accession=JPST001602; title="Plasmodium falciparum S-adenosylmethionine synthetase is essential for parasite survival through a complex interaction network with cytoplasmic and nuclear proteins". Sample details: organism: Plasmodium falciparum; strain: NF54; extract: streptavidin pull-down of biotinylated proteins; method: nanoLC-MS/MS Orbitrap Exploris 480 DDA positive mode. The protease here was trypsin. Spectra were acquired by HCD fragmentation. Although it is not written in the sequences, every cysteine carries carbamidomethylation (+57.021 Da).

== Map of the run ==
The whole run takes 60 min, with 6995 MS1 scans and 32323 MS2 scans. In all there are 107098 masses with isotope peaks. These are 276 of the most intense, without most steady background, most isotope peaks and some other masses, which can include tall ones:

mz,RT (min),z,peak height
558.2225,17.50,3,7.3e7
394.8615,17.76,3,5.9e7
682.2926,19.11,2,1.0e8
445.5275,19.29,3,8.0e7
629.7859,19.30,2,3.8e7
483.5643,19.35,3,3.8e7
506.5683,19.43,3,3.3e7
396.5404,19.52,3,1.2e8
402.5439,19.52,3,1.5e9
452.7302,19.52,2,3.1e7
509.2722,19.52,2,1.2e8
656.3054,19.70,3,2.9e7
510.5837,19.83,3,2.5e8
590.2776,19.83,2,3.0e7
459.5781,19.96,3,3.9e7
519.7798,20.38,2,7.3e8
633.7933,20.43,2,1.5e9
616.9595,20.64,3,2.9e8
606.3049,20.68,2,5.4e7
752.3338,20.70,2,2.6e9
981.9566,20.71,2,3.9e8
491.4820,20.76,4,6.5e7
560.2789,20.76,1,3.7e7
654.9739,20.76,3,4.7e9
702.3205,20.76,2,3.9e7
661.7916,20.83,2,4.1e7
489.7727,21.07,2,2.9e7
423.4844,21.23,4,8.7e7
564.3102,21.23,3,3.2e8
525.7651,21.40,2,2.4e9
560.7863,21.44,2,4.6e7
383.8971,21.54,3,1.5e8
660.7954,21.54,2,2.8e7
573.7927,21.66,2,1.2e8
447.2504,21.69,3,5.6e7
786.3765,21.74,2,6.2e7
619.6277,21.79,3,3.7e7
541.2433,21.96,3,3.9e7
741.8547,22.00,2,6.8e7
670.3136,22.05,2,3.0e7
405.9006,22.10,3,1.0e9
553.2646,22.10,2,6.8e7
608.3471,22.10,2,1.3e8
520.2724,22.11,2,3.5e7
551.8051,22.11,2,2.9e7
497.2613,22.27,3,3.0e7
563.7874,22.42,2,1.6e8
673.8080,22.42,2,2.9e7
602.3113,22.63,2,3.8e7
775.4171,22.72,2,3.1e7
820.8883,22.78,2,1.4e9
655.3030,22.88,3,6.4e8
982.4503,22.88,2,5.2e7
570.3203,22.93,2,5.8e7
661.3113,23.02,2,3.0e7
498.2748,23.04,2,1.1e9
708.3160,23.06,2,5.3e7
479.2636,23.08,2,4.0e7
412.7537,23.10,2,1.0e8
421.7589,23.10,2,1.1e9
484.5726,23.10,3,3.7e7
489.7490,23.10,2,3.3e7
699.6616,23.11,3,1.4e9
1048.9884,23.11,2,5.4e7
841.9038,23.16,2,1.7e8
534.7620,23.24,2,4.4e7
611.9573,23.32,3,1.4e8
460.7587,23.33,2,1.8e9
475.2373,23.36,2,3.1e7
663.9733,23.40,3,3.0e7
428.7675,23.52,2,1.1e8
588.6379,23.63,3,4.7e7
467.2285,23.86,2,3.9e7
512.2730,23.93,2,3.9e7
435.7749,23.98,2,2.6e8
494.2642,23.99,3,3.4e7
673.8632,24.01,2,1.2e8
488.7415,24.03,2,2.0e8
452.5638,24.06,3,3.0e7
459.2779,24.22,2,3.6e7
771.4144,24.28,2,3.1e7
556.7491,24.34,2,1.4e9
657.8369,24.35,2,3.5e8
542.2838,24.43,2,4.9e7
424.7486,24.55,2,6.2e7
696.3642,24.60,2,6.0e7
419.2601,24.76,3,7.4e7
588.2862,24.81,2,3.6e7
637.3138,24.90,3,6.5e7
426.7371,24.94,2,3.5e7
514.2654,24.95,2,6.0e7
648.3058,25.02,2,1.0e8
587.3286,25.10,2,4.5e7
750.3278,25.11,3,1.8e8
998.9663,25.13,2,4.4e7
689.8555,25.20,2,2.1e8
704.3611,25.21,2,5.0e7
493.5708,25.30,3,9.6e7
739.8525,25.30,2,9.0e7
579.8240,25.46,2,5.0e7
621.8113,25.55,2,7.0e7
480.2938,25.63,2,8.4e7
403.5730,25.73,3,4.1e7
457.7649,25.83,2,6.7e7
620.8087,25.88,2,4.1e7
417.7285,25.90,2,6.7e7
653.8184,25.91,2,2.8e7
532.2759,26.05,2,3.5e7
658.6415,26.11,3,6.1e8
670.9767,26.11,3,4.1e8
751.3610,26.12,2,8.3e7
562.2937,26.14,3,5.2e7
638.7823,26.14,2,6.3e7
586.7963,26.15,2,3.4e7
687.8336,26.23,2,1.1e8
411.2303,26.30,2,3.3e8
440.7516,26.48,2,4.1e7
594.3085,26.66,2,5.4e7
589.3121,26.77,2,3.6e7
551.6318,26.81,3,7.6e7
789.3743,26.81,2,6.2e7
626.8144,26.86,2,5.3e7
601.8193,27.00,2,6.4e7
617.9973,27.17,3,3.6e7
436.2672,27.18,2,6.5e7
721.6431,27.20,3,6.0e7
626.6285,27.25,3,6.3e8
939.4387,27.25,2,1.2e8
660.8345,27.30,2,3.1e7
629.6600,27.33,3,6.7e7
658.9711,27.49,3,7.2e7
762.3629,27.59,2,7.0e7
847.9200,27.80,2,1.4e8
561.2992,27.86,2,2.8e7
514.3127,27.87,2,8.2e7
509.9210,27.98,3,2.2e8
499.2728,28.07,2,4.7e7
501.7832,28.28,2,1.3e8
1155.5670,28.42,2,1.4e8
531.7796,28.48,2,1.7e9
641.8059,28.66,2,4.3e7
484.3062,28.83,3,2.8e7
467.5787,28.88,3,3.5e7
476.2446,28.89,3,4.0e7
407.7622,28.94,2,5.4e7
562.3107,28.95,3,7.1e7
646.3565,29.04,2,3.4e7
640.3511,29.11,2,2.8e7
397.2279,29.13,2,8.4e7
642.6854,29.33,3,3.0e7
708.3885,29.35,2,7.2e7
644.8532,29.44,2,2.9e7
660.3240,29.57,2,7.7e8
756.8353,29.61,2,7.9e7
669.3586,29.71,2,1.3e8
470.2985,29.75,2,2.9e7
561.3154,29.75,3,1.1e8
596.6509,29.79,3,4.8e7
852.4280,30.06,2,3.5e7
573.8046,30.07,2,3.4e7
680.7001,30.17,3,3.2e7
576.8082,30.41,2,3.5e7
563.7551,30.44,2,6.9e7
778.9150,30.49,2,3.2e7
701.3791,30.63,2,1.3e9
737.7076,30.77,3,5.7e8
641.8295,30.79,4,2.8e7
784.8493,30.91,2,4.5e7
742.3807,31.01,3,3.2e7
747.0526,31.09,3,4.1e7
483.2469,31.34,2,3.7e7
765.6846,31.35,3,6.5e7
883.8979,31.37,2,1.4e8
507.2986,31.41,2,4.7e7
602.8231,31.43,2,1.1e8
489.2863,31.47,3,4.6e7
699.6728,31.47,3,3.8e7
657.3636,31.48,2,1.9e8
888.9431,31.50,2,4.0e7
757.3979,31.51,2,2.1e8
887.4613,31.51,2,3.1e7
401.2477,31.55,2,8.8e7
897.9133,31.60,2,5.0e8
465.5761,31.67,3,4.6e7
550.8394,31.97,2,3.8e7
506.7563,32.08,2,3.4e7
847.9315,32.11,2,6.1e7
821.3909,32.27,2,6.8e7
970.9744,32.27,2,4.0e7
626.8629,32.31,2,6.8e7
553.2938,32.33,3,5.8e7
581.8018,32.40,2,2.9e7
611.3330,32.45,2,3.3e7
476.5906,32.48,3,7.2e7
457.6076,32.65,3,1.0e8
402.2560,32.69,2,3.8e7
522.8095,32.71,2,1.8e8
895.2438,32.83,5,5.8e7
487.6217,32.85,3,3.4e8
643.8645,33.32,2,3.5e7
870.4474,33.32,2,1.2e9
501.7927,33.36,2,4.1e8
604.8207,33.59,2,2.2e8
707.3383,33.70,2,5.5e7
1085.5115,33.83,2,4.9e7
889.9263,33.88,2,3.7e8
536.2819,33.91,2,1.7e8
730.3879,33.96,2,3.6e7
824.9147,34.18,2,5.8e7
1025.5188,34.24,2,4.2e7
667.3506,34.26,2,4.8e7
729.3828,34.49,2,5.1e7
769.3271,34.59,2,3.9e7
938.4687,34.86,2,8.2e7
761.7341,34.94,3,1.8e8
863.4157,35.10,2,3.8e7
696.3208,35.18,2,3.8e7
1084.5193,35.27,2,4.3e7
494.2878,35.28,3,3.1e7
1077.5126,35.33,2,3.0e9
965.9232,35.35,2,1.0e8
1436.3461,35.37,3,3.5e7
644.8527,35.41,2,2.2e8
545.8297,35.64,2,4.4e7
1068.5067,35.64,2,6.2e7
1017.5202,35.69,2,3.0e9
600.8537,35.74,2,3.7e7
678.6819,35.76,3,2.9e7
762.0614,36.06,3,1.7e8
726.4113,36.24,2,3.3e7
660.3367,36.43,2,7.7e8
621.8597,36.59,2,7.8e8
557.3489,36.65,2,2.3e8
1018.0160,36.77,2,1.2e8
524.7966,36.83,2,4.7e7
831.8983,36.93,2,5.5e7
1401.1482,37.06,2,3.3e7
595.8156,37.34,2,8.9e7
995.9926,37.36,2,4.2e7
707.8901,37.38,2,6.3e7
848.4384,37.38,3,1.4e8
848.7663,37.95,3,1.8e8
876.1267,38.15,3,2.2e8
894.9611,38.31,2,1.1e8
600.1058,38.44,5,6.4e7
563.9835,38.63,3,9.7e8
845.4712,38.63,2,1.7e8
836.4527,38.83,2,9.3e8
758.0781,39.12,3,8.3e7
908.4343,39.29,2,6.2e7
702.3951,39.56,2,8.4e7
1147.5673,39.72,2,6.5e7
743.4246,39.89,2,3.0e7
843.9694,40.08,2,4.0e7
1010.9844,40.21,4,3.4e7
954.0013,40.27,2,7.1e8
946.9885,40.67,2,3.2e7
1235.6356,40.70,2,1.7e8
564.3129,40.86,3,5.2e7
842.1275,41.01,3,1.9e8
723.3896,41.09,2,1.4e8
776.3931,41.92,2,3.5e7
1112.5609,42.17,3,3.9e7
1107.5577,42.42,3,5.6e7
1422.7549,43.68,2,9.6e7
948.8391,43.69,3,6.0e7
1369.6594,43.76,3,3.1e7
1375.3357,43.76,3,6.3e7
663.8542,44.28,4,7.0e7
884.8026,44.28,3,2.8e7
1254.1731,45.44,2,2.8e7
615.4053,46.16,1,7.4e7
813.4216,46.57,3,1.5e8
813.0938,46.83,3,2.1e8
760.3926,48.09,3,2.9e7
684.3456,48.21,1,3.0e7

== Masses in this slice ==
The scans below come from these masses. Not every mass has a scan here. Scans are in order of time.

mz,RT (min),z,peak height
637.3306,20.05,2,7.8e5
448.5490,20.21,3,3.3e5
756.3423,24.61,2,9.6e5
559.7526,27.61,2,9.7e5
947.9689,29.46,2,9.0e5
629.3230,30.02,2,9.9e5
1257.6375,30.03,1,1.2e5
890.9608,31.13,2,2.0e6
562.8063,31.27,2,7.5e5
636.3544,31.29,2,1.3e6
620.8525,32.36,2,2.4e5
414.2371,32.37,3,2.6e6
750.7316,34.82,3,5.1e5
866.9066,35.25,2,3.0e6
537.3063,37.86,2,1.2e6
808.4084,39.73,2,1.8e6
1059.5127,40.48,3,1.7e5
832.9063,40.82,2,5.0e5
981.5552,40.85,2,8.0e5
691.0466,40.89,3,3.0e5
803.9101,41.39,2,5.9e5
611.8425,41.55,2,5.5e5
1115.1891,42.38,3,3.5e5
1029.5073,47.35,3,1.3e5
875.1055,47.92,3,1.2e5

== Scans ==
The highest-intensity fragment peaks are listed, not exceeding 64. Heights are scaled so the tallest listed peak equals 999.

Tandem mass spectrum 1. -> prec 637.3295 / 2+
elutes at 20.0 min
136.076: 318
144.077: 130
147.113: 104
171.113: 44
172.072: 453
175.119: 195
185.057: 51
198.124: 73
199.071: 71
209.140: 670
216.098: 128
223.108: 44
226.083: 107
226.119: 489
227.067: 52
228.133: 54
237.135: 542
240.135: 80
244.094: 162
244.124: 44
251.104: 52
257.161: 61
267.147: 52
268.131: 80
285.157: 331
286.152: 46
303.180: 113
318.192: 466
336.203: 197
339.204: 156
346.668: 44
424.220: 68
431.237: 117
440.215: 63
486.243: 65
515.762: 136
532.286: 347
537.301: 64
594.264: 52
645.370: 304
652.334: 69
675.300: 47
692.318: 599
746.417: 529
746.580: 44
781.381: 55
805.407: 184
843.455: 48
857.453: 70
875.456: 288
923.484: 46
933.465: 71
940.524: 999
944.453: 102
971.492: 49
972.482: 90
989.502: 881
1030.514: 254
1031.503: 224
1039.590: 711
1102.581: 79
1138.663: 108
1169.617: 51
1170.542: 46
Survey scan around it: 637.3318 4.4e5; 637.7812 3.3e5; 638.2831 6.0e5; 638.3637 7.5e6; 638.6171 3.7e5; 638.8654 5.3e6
Suggested sequence: NGLNETLTQQR [very strong]
Fragment annotation:
mz,ion
175.119,y1
303.180,y2
431.237,y3
532.286,y4
645.370,y5
746.417,y6
875.456,y7
989.502,y8
1102.581,y9
172.072,b2
285.157,b3
971.492,b9
286.152,y2-NH3
857.453,y7-H2O
972.482,y8-NH3
267.147,b3-H2O
268.131,b3-NH3
144.077,a2
257.161,a3

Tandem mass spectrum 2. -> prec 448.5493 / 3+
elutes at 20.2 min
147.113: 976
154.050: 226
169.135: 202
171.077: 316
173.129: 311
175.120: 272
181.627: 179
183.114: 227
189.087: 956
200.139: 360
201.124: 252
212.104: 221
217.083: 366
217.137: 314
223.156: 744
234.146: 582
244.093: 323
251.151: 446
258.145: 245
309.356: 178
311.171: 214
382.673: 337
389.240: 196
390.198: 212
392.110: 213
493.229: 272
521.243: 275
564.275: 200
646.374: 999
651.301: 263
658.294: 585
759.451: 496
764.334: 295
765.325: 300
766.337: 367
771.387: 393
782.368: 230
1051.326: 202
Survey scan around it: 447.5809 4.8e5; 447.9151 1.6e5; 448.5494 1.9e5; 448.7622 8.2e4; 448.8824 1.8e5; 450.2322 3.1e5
Suggested sequence: SEENIIHMNEK [very strong]
Fragment annotation:
mz,ion
147.113,y1
390.198,y3
521.243,y4
658.294,y5
771.387,y6
564.275,y9++
217.083,b2
258.145,y2-H2O
189.087,a2

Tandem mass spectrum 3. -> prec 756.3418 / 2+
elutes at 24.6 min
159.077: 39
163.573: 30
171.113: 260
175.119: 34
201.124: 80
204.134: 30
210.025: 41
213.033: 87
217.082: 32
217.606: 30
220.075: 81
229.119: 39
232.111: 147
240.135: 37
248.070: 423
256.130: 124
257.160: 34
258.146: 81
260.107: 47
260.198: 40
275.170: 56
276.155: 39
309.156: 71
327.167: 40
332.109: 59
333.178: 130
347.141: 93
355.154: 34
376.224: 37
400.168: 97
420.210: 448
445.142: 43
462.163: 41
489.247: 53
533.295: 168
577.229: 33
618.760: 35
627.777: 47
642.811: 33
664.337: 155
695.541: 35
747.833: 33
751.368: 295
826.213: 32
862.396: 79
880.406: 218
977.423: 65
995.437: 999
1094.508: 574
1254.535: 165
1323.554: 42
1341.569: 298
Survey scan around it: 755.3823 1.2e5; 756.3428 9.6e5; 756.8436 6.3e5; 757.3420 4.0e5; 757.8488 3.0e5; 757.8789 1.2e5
Suggested sequence: GISCVDESMISGEK [very strong]
Fragment annotation:
mz,ion
276.155,y2
333.178,y3
420.210,y4
533.295,y5
664.337,y6
751.368,y7
880.406,y8
995.437,y9
1094.508,y10
1254.535,y11
627.777,y11++
1341.569,y12
171.113,b2
258.146,b3
862.396,y8-H2O
977.423,y9-H2O
1323.554,y12-H2O
240.135,b3-H2O
400.168,b4-H2O
747.833,prec-NH3++
201.124,int. IS
217.082,int. ES
220.075,int. SC-CO
232.111,int. CV-CO
248.070,int. SC
260.107,int. CV
332.109,int. DES
347.141,int. SCV

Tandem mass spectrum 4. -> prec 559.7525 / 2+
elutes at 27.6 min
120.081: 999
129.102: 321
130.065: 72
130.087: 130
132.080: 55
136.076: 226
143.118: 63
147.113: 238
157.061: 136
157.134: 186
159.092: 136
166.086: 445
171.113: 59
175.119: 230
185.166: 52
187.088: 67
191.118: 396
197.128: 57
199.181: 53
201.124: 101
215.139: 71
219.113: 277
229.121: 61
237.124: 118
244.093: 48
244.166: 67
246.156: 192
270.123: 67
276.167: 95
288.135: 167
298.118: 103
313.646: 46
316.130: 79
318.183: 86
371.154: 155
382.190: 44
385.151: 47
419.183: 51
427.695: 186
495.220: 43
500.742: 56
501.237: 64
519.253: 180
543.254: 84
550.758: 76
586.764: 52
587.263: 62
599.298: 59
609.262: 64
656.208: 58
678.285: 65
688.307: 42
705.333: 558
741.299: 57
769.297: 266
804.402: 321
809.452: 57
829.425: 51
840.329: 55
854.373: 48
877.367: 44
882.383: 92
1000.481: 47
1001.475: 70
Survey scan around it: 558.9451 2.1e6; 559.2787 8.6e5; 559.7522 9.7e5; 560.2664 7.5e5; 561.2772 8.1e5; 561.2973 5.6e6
Suggested sequence: no reliable match

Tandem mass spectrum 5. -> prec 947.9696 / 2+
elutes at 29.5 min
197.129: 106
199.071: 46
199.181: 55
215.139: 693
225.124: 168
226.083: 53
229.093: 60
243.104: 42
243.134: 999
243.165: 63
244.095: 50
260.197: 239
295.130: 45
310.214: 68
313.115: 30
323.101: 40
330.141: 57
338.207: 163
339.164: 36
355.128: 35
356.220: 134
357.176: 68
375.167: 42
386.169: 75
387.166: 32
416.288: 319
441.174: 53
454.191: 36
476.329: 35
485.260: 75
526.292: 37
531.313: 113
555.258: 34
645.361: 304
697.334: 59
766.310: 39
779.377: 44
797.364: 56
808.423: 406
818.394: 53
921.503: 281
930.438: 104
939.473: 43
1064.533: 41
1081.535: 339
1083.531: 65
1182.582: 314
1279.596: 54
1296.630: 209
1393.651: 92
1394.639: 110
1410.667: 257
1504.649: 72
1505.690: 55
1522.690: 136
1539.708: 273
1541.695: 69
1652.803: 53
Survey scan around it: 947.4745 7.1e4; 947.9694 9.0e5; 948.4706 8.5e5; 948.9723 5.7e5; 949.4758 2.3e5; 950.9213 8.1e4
Suggested sequence: ELIENNTCLYNDGVIK [very strong]
Fragment annotation:
mz,ion
260.197,y2
416.288,y4
531.313,y5
645.361,y6
808.423,y7
921.503,y8
1081.535,y9
1182.582,y10
1296.630,y11
1410.667,y12
1539.708,y13
1652.803,y14
243.134,b2
356.220,b3
485.260,b4
1279.596,y11-NH3
1393.651,y12-NH3
697.334,y12-NH3++
1522.690,y13-NH3
818.394,y14-NH3++
225.124,b2-H2O
338.207,b3-H2O
797.364,b7-NH3
215.139,a2
226.083,int. EN-H2O
229.093,int. NN
244.095,int. EN
330.141,int. NNT
357.176,int. IEN
375.167,int. TCL
386.169,int. NDGV

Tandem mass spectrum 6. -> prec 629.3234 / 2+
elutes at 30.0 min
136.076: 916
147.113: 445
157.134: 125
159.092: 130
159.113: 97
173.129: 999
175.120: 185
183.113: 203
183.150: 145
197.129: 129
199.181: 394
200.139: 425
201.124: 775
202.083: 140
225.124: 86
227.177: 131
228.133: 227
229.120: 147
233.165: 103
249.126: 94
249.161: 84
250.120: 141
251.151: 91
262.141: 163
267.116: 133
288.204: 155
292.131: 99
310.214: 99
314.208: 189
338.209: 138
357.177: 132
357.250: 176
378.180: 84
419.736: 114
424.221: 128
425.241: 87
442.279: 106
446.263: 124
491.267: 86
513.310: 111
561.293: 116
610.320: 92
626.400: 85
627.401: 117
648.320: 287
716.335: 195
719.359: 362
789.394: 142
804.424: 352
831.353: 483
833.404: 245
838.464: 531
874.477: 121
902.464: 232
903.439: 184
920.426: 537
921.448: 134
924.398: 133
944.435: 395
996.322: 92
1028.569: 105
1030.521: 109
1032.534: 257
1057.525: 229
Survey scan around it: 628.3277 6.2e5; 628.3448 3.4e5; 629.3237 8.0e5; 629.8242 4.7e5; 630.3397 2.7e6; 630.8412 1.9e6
Suggested sequence: SLLIDYENYK [very strong]
Fragment annotation:
mz,ion
147.113,y1
424.221,y3
831.353,y6
944.435,y7
1057.525,y8
201.124,b2
314.208,b3
183.113,b2-H2O
173.129,a2
136.076,Y immonium

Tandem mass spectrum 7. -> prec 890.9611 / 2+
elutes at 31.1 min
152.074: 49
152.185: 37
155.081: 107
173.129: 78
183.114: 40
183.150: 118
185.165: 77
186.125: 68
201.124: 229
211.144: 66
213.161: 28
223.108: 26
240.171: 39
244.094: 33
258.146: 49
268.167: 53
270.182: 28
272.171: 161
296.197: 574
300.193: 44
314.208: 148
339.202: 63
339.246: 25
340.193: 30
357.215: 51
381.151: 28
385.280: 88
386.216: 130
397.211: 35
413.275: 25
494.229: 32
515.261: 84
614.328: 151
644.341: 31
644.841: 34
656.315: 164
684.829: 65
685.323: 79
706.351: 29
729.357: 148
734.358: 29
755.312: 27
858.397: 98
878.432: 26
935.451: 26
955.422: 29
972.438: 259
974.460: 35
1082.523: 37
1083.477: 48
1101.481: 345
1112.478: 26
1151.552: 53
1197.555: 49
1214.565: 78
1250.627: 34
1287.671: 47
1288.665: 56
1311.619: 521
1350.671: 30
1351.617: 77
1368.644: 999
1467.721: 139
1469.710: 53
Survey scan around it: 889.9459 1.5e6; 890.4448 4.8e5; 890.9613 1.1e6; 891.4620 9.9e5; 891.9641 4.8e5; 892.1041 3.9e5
Suggested sequence: LSLVGPIENEDVENPR [very strong]
Fragment annotation:
mz,ion
272.171,y2
386.216,y3
515.261,y4
614.328,y5
729.357,y6
858.397,y7
972.438,y8
1101.481,y9
1214.565,y10
1311.619,y11
656.315,y11++
1368.644,y12
684.829,y12++
1467.721,y13
734.358,y13++
201.124,b2
314.208,b3
413.275,b4
955.422,y8-NH3
1083.477,y9-H2O
1197.555,y10-NH3
1351.617,y12-NH3
183.114,b2-H2O
296.197,b3-H2O
173.129,a2
385.280,a4
155.081,int. GP
183.150,int. PI-CO
185.165,int. LV-CO
211.144,int. PI
213.161,int. LV
244.094,int. EN
268.167,int. GPI
270.182,int. LVG
300.193,int. SLV
357.215,int. SLVG
397.211,int. GPIE

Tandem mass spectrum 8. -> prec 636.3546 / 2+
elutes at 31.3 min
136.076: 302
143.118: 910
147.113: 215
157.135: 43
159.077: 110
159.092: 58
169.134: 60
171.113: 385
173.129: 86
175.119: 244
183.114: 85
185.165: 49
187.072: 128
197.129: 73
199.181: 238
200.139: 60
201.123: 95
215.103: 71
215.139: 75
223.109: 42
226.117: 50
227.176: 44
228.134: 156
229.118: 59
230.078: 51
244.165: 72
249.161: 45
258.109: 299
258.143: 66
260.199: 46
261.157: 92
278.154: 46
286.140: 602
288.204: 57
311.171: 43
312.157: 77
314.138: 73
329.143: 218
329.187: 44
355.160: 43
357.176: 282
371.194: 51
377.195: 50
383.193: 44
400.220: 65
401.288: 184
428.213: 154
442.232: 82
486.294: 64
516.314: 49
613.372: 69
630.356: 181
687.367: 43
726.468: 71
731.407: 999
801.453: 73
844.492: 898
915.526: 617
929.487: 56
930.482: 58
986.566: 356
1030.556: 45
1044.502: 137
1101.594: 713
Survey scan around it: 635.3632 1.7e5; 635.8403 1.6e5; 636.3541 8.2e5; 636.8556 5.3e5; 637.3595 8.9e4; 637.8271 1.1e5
Suggested sequence: AVDAAITNDLLR [very strong]
Fragment annotation:
mz,ion
175.119,y1
288.204,y2
401.288,y3
516.314,y4
630.356,y5
731.407,y6
844.492,y7
915.526,y8
986.566,y9
1101.594,y10
171.113,b2
286.140,b3
357.176,b4
428.213,b5
143.118,a2
258.143,a3
400.220,a5
159.077,int. DA-CO
187.072,int. DA
197.129,int. IT-H2O
199.181,int. LL-CO
201.123,int. DL-CO
215.103,int. VD
215.139,int. IT
227.176,int. LL
229.118,int. DL
230.078,int. ND
258.109,int. DAA
371.194,int. DAAI

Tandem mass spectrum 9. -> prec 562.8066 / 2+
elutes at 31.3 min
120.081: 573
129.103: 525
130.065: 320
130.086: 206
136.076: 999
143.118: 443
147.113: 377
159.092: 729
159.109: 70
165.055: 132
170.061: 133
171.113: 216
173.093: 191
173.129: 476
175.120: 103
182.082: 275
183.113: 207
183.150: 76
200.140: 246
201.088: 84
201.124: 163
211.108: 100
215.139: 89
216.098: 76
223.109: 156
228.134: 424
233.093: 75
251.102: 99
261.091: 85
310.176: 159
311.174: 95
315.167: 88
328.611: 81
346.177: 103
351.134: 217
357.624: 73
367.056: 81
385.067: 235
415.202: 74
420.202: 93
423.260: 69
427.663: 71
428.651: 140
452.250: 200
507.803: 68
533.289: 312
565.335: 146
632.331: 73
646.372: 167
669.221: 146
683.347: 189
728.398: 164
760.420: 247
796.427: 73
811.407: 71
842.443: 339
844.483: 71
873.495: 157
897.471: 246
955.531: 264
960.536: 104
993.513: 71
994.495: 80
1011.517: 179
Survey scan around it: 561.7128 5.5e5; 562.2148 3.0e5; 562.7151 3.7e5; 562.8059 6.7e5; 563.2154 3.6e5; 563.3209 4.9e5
Suggested sequence: INTLMELYK [very strong]
Fragment annotation:
mz,ion
147.113,y1
310.176,y2
423.260,y3
683.347,y5
796.427,y6
897.471,y7
1011.517,y8
228.134,b2
129.103,y1-H2O
130.086,y1-NH3
993.513,y8-H2O
994.495,y8-NH3
211.108,b2-NH3
311.174,b3-H2O
200.140,a2
346.177,int. TLM
136.076,Y immonium

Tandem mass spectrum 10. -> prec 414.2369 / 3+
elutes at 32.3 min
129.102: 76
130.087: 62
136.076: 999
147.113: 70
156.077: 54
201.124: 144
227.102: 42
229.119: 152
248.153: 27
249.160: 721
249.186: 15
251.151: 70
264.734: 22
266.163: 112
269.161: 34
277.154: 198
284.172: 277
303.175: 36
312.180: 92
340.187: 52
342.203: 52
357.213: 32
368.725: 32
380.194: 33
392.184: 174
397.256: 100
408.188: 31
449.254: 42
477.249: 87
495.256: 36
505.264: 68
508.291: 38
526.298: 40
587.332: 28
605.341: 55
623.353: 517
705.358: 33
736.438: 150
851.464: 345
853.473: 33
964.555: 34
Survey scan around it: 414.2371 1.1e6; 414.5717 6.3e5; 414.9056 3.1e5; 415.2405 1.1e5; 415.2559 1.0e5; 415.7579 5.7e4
Suggested sequence: IYIDLPELHK [very strong]
Fragment annotation:
mz,ion
147.113,y1
284.172,y2
397.256,y3
526.298,y4
623.353,y5
312.180,y5++
736.438,y6
368.725,y6++
851.464,y7
964.555,y8
277.154,b2
505.264,b4
129.102,y1-H2O
130.087,y1-NH3
266.163,y2-H2O
508.291,y4-H2O
605.341,y5-H2O
303.175,y5-H2O++
249.160,a2
201.124,int. ID-CO
227.102,int. PE
229.119,int. ID
251.151,int. LH
340.187,int. LPE
342.203,int. IDL
380.194,int. ELH
392.184,int. YID
477.249,int. PELH
136.076,Y immonium

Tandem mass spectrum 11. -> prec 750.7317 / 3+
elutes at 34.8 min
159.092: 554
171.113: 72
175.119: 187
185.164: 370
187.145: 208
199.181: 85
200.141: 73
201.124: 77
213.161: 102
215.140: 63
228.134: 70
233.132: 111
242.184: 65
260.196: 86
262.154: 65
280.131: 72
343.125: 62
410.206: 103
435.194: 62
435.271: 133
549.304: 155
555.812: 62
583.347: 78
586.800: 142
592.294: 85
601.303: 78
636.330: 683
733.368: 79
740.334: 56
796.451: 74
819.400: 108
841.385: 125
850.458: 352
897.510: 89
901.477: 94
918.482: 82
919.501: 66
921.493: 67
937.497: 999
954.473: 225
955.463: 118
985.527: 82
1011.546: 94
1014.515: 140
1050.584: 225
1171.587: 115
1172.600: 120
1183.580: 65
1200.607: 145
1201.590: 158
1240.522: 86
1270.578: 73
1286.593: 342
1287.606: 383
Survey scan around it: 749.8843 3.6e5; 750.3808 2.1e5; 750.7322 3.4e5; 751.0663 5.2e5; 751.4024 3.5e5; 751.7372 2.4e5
Suggested sequence: IKDVTQNASGWISTISSTVSR [strong]
Fragment annotation:
mz,ion
175.119,y1
262.154,y2
549.304,y5
636.330,y6
850.458,y8
937.497,y9
1050.584,y10
242.184,b2
1014.515,b10
1200.607,b11
919.501,y9-H2O
1183.580,b11-NH3
592.294,b11-NH3++
187.145,int. TI-CO
201.124,int. VT
215.140,int. TI
159.092,W immonium

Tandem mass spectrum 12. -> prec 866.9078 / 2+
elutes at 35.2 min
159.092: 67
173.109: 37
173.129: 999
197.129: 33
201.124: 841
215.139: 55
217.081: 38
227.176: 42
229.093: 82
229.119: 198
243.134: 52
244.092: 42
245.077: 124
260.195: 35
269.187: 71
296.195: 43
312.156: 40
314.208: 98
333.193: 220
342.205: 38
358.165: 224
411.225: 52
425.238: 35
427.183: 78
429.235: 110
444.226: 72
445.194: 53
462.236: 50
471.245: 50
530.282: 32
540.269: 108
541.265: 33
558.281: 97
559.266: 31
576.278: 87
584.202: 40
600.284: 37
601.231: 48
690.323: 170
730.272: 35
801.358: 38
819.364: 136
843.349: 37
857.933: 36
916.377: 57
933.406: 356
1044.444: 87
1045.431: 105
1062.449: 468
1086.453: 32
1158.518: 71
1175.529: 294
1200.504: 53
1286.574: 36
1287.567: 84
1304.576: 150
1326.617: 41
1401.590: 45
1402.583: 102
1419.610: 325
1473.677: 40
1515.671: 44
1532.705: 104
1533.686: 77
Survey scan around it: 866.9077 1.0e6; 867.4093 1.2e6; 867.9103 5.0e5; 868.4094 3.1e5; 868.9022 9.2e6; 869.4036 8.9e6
Suggested sequence: SLLDELENENNEWK [very strong]
Fragment annotation:
mz,ion
333.193,y2
462.236,y3
576.278,y4
690.323,y5
819.364,y6
933.406,y7
1062.449,y8
1175.529,y9
1304.576,y10
1419.610,y11
201.124,b2
314.208,b3
429.235,b4
558.281,b5
444.226,y3-H2O
801.358,y6-H2O
916.377,y7-NH3
1044.444,y8-H2O
1045.431,y8-NH3
1158.518,y9-NH3
1286.574,y10-H2O
1401.590,y11-H2O
1402.583,y11-NH3
1515.671,y12-NH3
296.195,b3-H2O
411.225,b4-H2O
540.269,b5-H2O
173.129,a2
530.282,a5
215.139,int. EL-CO
217.081,int. DE-CO
227.176,int. LL
229.093,int. NN
229.119,int. LD
243.134,int. EL
244.092,int. EN
245.077,int. DE
342.205,int. LLD
471.245,int. LLDE
159.092,W immonium

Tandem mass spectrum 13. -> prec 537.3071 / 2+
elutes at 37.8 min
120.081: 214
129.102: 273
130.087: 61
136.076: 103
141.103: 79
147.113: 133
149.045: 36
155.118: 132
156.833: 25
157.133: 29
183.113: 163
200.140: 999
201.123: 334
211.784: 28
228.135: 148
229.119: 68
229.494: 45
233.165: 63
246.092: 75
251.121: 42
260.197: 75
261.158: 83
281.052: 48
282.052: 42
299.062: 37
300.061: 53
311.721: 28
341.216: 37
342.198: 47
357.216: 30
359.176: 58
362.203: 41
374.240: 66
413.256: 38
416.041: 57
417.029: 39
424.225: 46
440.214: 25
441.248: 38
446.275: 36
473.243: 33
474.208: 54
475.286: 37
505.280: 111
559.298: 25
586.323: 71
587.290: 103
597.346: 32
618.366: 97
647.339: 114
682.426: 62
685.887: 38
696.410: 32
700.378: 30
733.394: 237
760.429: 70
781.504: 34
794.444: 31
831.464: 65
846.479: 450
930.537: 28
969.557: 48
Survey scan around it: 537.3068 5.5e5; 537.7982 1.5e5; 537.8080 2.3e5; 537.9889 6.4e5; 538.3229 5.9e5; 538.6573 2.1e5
Suggested sequence: NILDIMNIK [very strong]
Fragment annotation:
mz,ion
147.113,y1
260.197,y2
374.240,y3
505.280,y4
618.366,y5
733.394,y6
846.479,y7
228.135,b2
341.216,b3
129.102,y1-H2O
130.087,y1-NH3
357.216,y3-NH3
200.140,a2
201.123,int. LD-CO
229.119,int. LD
246.092,int. MN
359.176,int. IMN
473.243,int. LDIM
Probably co-isolated: LKPPFVVALGDLTNK (3+), giving y2 261.158, y3 362.203, y4 475.286, y6 647.339, b6 682.426, b7 781.504, y8 831.464

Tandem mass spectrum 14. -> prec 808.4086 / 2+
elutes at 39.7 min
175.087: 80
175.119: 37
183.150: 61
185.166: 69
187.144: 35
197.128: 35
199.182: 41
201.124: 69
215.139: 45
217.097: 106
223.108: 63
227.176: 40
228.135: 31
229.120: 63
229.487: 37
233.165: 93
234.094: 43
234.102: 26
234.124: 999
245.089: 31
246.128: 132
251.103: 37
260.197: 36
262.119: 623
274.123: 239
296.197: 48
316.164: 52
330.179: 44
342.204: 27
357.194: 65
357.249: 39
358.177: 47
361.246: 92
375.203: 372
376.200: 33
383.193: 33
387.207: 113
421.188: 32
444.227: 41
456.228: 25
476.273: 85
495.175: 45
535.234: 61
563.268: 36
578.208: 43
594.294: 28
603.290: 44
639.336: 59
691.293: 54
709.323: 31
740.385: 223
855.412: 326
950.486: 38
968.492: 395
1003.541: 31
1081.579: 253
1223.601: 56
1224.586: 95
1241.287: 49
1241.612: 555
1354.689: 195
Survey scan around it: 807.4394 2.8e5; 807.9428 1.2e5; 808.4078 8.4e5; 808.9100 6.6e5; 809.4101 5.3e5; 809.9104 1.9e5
Suggested sequence: NFICLIDTYDTLK [very strong]
Fragment annotation:
mz,ion
260.197,y2
361.246,y3
476.273,y4
639.336,y5
740.385,y6
855.412,y7
968.492,y8
1081.579,y9
1241.612,y10
1354.689,y11
262.119,b2
375.203,b3
535.234,b4
950.486,y8-H2O
1223.601,y10-H2O
1224.586,y10-NH3
357.194,b3-H2O
358.177,b3-NH3
234.124,a2
187.144,int. TL-CO
197.128,int. TL-H2O
199.182,int. LI-CO
201.124,int. ID-CO
215.139,int. TL
227.176,int. LI
229.120,int. ID
246.128,int. IC-CO
274.123,int. IC
342.204,int. LID
387.207,int. ICL
421.188,int. FIC
495.175,int. DTYD

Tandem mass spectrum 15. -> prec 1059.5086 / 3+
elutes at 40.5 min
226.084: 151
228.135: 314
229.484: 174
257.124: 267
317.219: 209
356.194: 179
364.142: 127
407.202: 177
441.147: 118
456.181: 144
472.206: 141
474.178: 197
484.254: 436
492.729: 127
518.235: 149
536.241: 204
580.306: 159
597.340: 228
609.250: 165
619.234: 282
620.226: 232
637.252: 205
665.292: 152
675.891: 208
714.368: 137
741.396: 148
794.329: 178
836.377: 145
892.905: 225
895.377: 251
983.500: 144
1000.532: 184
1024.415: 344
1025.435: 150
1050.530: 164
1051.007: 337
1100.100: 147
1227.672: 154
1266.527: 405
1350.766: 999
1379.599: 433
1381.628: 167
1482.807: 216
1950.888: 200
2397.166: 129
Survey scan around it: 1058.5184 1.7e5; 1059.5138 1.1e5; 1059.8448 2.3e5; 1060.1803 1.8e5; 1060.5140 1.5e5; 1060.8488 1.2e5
Suggested sequence: NIQQIFQQNILENDVLNQETEEEMEK [very strong]
Fragment annotation:
mz,ion
407.202,y3
536.241,y4
665.292,y5
794.329,y6
895.377,y7
1024.415,y8
1266.527,y10
1379.599,y11
228.135,b2
356.194,b3
484.254,b4
597.340,b5
1000.532,b8
1227.672,b10
518.235,y4-H2O
580.306,b5-NH3
983.500,b8-NH3
257.124,int. QQ
472.206,int. LEND

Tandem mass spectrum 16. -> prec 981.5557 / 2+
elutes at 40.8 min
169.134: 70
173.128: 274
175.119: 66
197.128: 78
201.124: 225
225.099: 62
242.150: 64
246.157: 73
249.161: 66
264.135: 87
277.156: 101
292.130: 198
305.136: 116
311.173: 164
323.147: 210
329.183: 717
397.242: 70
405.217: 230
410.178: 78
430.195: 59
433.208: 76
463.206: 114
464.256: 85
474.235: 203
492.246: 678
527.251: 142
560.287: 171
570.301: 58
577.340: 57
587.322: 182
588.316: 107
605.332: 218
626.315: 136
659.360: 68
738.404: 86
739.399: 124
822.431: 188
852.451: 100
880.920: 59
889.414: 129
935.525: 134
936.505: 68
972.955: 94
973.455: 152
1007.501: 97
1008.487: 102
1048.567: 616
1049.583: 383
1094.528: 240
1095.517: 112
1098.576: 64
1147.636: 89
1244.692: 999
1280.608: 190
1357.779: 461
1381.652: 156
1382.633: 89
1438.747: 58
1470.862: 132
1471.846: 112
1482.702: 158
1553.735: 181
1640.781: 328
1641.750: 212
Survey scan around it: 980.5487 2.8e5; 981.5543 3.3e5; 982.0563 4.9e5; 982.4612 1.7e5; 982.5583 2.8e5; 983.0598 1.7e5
Suggested sequence: SIQYILPVPVNSEVLYK [very strong]
Fragment annotation:
mz,ion
738.404,y6
852.451,y7
1048.567,y9
1147.636,y10
1244.692,y11
1357.779,y12
1470.862,y13
201.124,b2
329.183,b3
492.246,b4
605.332,b5
311.173,b3-H2O
474.235,b4-H2O
587.322,b5-H2O
173.128,a2
577.340,a5
169.134,int. PV-CO
197.128,int. PV
242.150,int. IQ
249.161,int. YI-CO
264.135,int. QY-CO
277.156,int. YI
292.130,int. QY
405.217,int. IQY
430.195,int. VNSE
527.251,int. PVNSE
626.315,int. PVNSEV

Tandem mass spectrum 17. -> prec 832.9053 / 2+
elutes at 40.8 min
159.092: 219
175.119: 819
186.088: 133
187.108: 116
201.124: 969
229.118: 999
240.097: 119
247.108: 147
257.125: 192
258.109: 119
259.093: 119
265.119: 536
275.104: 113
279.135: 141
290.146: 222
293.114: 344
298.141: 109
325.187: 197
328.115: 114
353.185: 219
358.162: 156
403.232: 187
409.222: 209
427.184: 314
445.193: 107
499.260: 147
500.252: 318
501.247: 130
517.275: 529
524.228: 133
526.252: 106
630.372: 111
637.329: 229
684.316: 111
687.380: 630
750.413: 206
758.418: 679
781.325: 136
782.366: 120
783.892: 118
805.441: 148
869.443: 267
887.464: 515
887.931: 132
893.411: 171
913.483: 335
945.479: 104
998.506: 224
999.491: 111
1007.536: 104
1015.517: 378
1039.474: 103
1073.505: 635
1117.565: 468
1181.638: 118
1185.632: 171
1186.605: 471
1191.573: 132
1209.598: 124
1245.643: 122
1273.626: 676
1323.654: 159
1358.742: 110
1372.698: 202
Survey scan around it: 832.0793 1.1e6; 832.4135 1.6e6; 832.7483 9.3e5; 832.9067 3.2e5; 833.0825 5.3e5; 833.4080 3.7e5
Suggested sequence: EYVSLCYILDAYR [very strong]
Fragment annotation:
mz,ion
175.119,y1
409.222,y3
637.329,y5
750.413,y6
913.483,y7
1073.505,y8
1186.605,y9
1273.626,y10
1372.698,y11
293.114,b2
275.104,b2-H2O
265.119,a2

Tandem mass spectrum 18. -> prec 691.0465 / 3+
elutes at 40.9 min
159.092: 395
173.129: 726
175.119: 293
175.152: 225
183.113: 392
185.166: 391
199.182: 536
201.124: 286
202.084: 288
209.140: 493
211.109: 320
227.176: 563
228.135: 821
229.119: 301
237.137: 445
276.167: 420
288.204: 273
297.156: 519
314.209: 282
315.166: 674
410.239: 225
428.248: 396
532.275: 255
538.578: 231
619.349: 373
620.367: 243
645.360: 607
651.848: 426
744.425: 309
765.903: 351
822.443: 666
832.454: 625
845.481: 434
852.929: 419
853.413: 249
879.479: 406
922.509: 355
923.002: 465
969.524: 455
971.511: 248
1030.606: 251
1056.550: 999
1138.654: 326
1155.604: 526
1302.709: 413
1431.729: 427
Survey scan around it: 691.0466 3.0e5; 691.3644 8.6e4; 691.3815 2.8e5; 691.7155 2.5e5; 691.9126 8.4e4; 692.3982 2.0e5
Suggested sequence: INSLLVEFVSHNVITETR [very strong]
Fragment annotation:
mz,ion
175.119,y1
276.167,y2
619.349,y5
832.454,y7
969.524,y8
1056.550,y9
1155.604,y10
651.848,y11++
1431.729,y12
765.903,y13++
822.443,y14++
922.509,y16++
228.135,b2
315.166,b3
428.248,b4
211.109,b2-NH3
297.156,b3-H2O
410.239,b4-H2O
173.129,int. SL-CO
183.113,int. SL-H2O
199.182,int. LL-CO
201.124,int. SL
202.084,int. NS
227.176,int. LL
229.119,int. VE
314.209,int. SLL

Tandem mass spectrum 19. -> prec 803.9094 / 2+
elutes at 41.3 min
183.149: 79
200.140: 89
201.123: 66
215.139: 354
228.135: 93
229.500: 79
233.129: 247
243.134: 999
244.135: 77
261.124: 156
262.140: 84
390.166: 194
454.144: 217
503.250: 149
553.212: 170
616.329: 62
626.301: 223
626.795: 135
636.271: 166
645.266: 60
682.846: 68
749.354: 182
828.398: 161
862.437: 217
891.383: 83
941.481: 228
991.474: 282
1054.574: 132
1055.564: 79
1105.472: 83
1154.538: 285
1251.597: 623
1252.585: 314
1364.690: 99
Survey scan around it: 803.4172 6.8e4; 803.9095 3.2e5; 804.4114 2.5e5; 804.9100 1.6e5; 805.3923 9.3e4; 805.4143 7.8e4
Suggested sequence: LELPYELLCDVDK [very strong]
Fragment annotation:
mz,ion
262.140,y2
636.271,y5
749.354,y6
862.437,y7
991.474,y8
1154.538,y9
1251.597,y10
626.301,y10++
1364.690,y11
682.846,y11++
243.134,b2
616.329,b5
215.139,a2
233.129,int. PY-CO
261.124,int. PY
390.166,int. PYE
503.250,int. ELPY

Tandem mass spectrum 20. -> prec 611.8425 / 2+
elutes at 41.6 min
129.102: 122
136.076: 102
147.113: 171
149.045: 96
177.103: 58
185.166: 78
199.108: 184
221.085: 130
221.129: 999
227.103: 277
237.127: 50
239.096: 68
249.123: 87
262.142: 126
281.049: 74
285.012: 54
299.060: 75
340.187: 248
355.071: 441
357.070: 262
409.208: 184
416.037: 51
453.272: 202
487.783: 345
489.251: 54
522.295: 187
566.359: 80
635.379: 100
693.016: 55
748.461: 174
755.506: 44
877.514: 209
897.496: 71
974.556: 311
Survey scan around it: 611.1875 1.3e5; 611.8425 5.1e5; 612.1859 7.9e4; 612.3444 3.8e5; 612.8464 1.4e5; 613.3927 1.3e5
Suggested sequence: TFPELLIFDK [very strong]
Fragment annotation:
mz,ion
147.113,y1
262.142,y2
409.208,y3
522.295,y4
635.379,y5
748.461,y6
877.514,y7
974.556,y8
487.783,y8++
249.123,b2
129.102,y1-H2O
221.129,a2
199.108,int. PE-CO
227.103,int. PE
340.187,int. PEL
453.272,int. PELL
566.359,int. PELLI

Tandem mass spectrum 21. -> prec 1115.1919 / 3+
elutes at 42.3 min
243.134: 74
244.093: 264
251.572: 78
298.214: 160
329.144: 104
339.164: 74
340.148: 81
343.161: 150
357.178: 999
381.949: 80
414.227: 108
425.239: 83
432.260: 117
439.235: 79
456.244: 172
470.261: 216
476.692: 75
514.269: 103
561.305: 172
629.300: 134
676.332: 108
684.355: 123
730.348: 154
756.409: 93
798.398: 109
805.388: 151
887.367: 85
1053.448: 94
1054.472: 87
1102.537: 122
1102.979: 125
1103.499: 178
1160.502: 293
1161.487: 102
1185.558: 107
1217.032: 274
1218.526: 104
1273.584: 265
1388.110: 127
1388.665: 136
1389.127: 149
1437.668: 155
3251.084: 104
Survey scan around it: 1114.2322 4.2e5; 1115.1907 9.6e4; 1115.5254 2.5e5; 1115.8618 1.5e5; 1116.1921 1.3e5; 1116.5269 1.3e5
Suggested sequence: INEIVDNIIDVNSDECNLSHEMIDEWVK [strong]
Fragment annotation:
mz,ion
432.260,y3
561.305,y4
676.332,y5
1273.584,y10
1053.448,y17++
1102.979,y18++
1160.502,y19++
1217.032,y20++
1388.110,y23++
1437.668,y24++
357.178,b3
470.261,b4
684.355,b6
798.398,b7
339.164,b3-H2O
340.148,b3-NH3
243.134,int. EI
244.093,int. NE
329.144,int. VDN
343.161,int. DNI
456.244,int. NEIV

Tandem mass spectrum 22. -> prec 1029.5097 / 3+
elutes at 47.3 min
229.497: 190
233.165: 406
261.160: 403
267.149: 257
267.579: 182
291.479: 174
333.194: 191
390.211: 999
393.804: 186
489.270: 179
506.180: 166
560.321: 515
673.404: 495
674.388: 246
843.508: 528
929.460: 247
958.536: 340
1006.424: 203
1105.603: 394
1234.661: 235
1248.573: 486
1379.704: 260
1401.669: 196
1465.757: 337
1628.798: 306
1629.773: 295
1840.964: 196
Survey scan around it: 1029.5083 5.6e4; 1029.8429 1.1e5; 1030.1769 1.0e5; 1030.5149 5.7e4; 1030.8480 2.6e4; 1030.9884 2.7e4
Suggested sequence: FIEVTDADDLEPIYSGSEFDGILGLGWK [strong]
Fragment annotation:
mz,ion
333.194,y2
390.211,y3
560.321,y5
673.404,y6
843.508,y8
958.536,y9
1105.603,y10
1234.661,y11
1628.798,y15
261.160,b2
489.270,b4
1006.424,b9
1248.573,b11
233.165,a2

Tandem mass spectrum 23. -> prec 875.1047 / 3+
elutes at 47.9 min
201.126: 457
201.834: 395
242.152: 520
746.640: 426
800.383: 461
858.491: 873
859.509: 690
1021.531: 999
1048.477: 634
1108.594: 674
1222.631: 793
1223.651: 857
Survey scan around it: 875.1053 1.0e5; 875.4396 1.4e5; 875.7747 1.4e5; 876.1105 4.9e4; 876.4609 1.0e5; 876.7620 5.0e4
Suggested sequence: EKDENALCSIIQNSYADLADIIK [weak]
Fragment annotation:
mz,ion
858.491,y8
1108.594,y10
1222.631,y11
800.383,b7

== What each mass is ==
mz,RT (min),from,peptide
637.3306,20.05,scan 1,NGLNETLTQQR
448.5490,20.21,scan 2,SEENIIHMNEK
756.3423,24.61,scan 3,GISCVDESMISGEK
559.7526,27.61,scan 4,unknown
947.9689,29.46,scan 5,ELIENNTCLYNDGVIK
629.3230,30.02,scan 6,SLLIDYENYK
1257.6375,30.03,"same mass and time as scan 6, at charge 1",SLLIDYENYK
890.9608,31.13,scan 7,LSLVGPIENEDVENPR
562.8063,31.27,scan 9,INTLMELYK
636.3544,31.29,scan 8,AVDAAITNDLLR
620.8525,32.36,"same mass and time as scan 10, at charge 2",IYIDLPELHK
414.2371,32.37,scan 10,IYIDLPELHK
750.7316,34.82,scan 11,IKDVTQNASGWISTISSTVSR
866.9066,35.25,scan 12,SLLDELENENNEWK
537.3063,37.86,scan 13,NILDIMNIK
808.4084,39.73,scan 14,NFICLIDTYDTLK
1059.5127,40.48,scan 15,NIQQIFQQNILENDVLNQETEEEMEK
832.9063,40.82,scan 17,EYVSLCYILDAYR
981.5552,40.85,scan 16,SIQYILPVPVNSEVLYK
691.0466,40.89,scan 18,INSLLVEFVSHNVITETR
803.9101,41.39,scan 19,LELPYELLCDVDK
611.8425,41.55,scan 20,TFPELLIFDK
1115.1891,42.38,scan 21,INEIVDNIIDVNSDECNLSHEMIDEWVK
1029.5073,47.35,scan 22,FIEVTDADDLEPIYSGSEFDGILGLGWK
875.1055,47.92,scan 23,EKDENALCSIIQNSYADLADIIK (uncertain)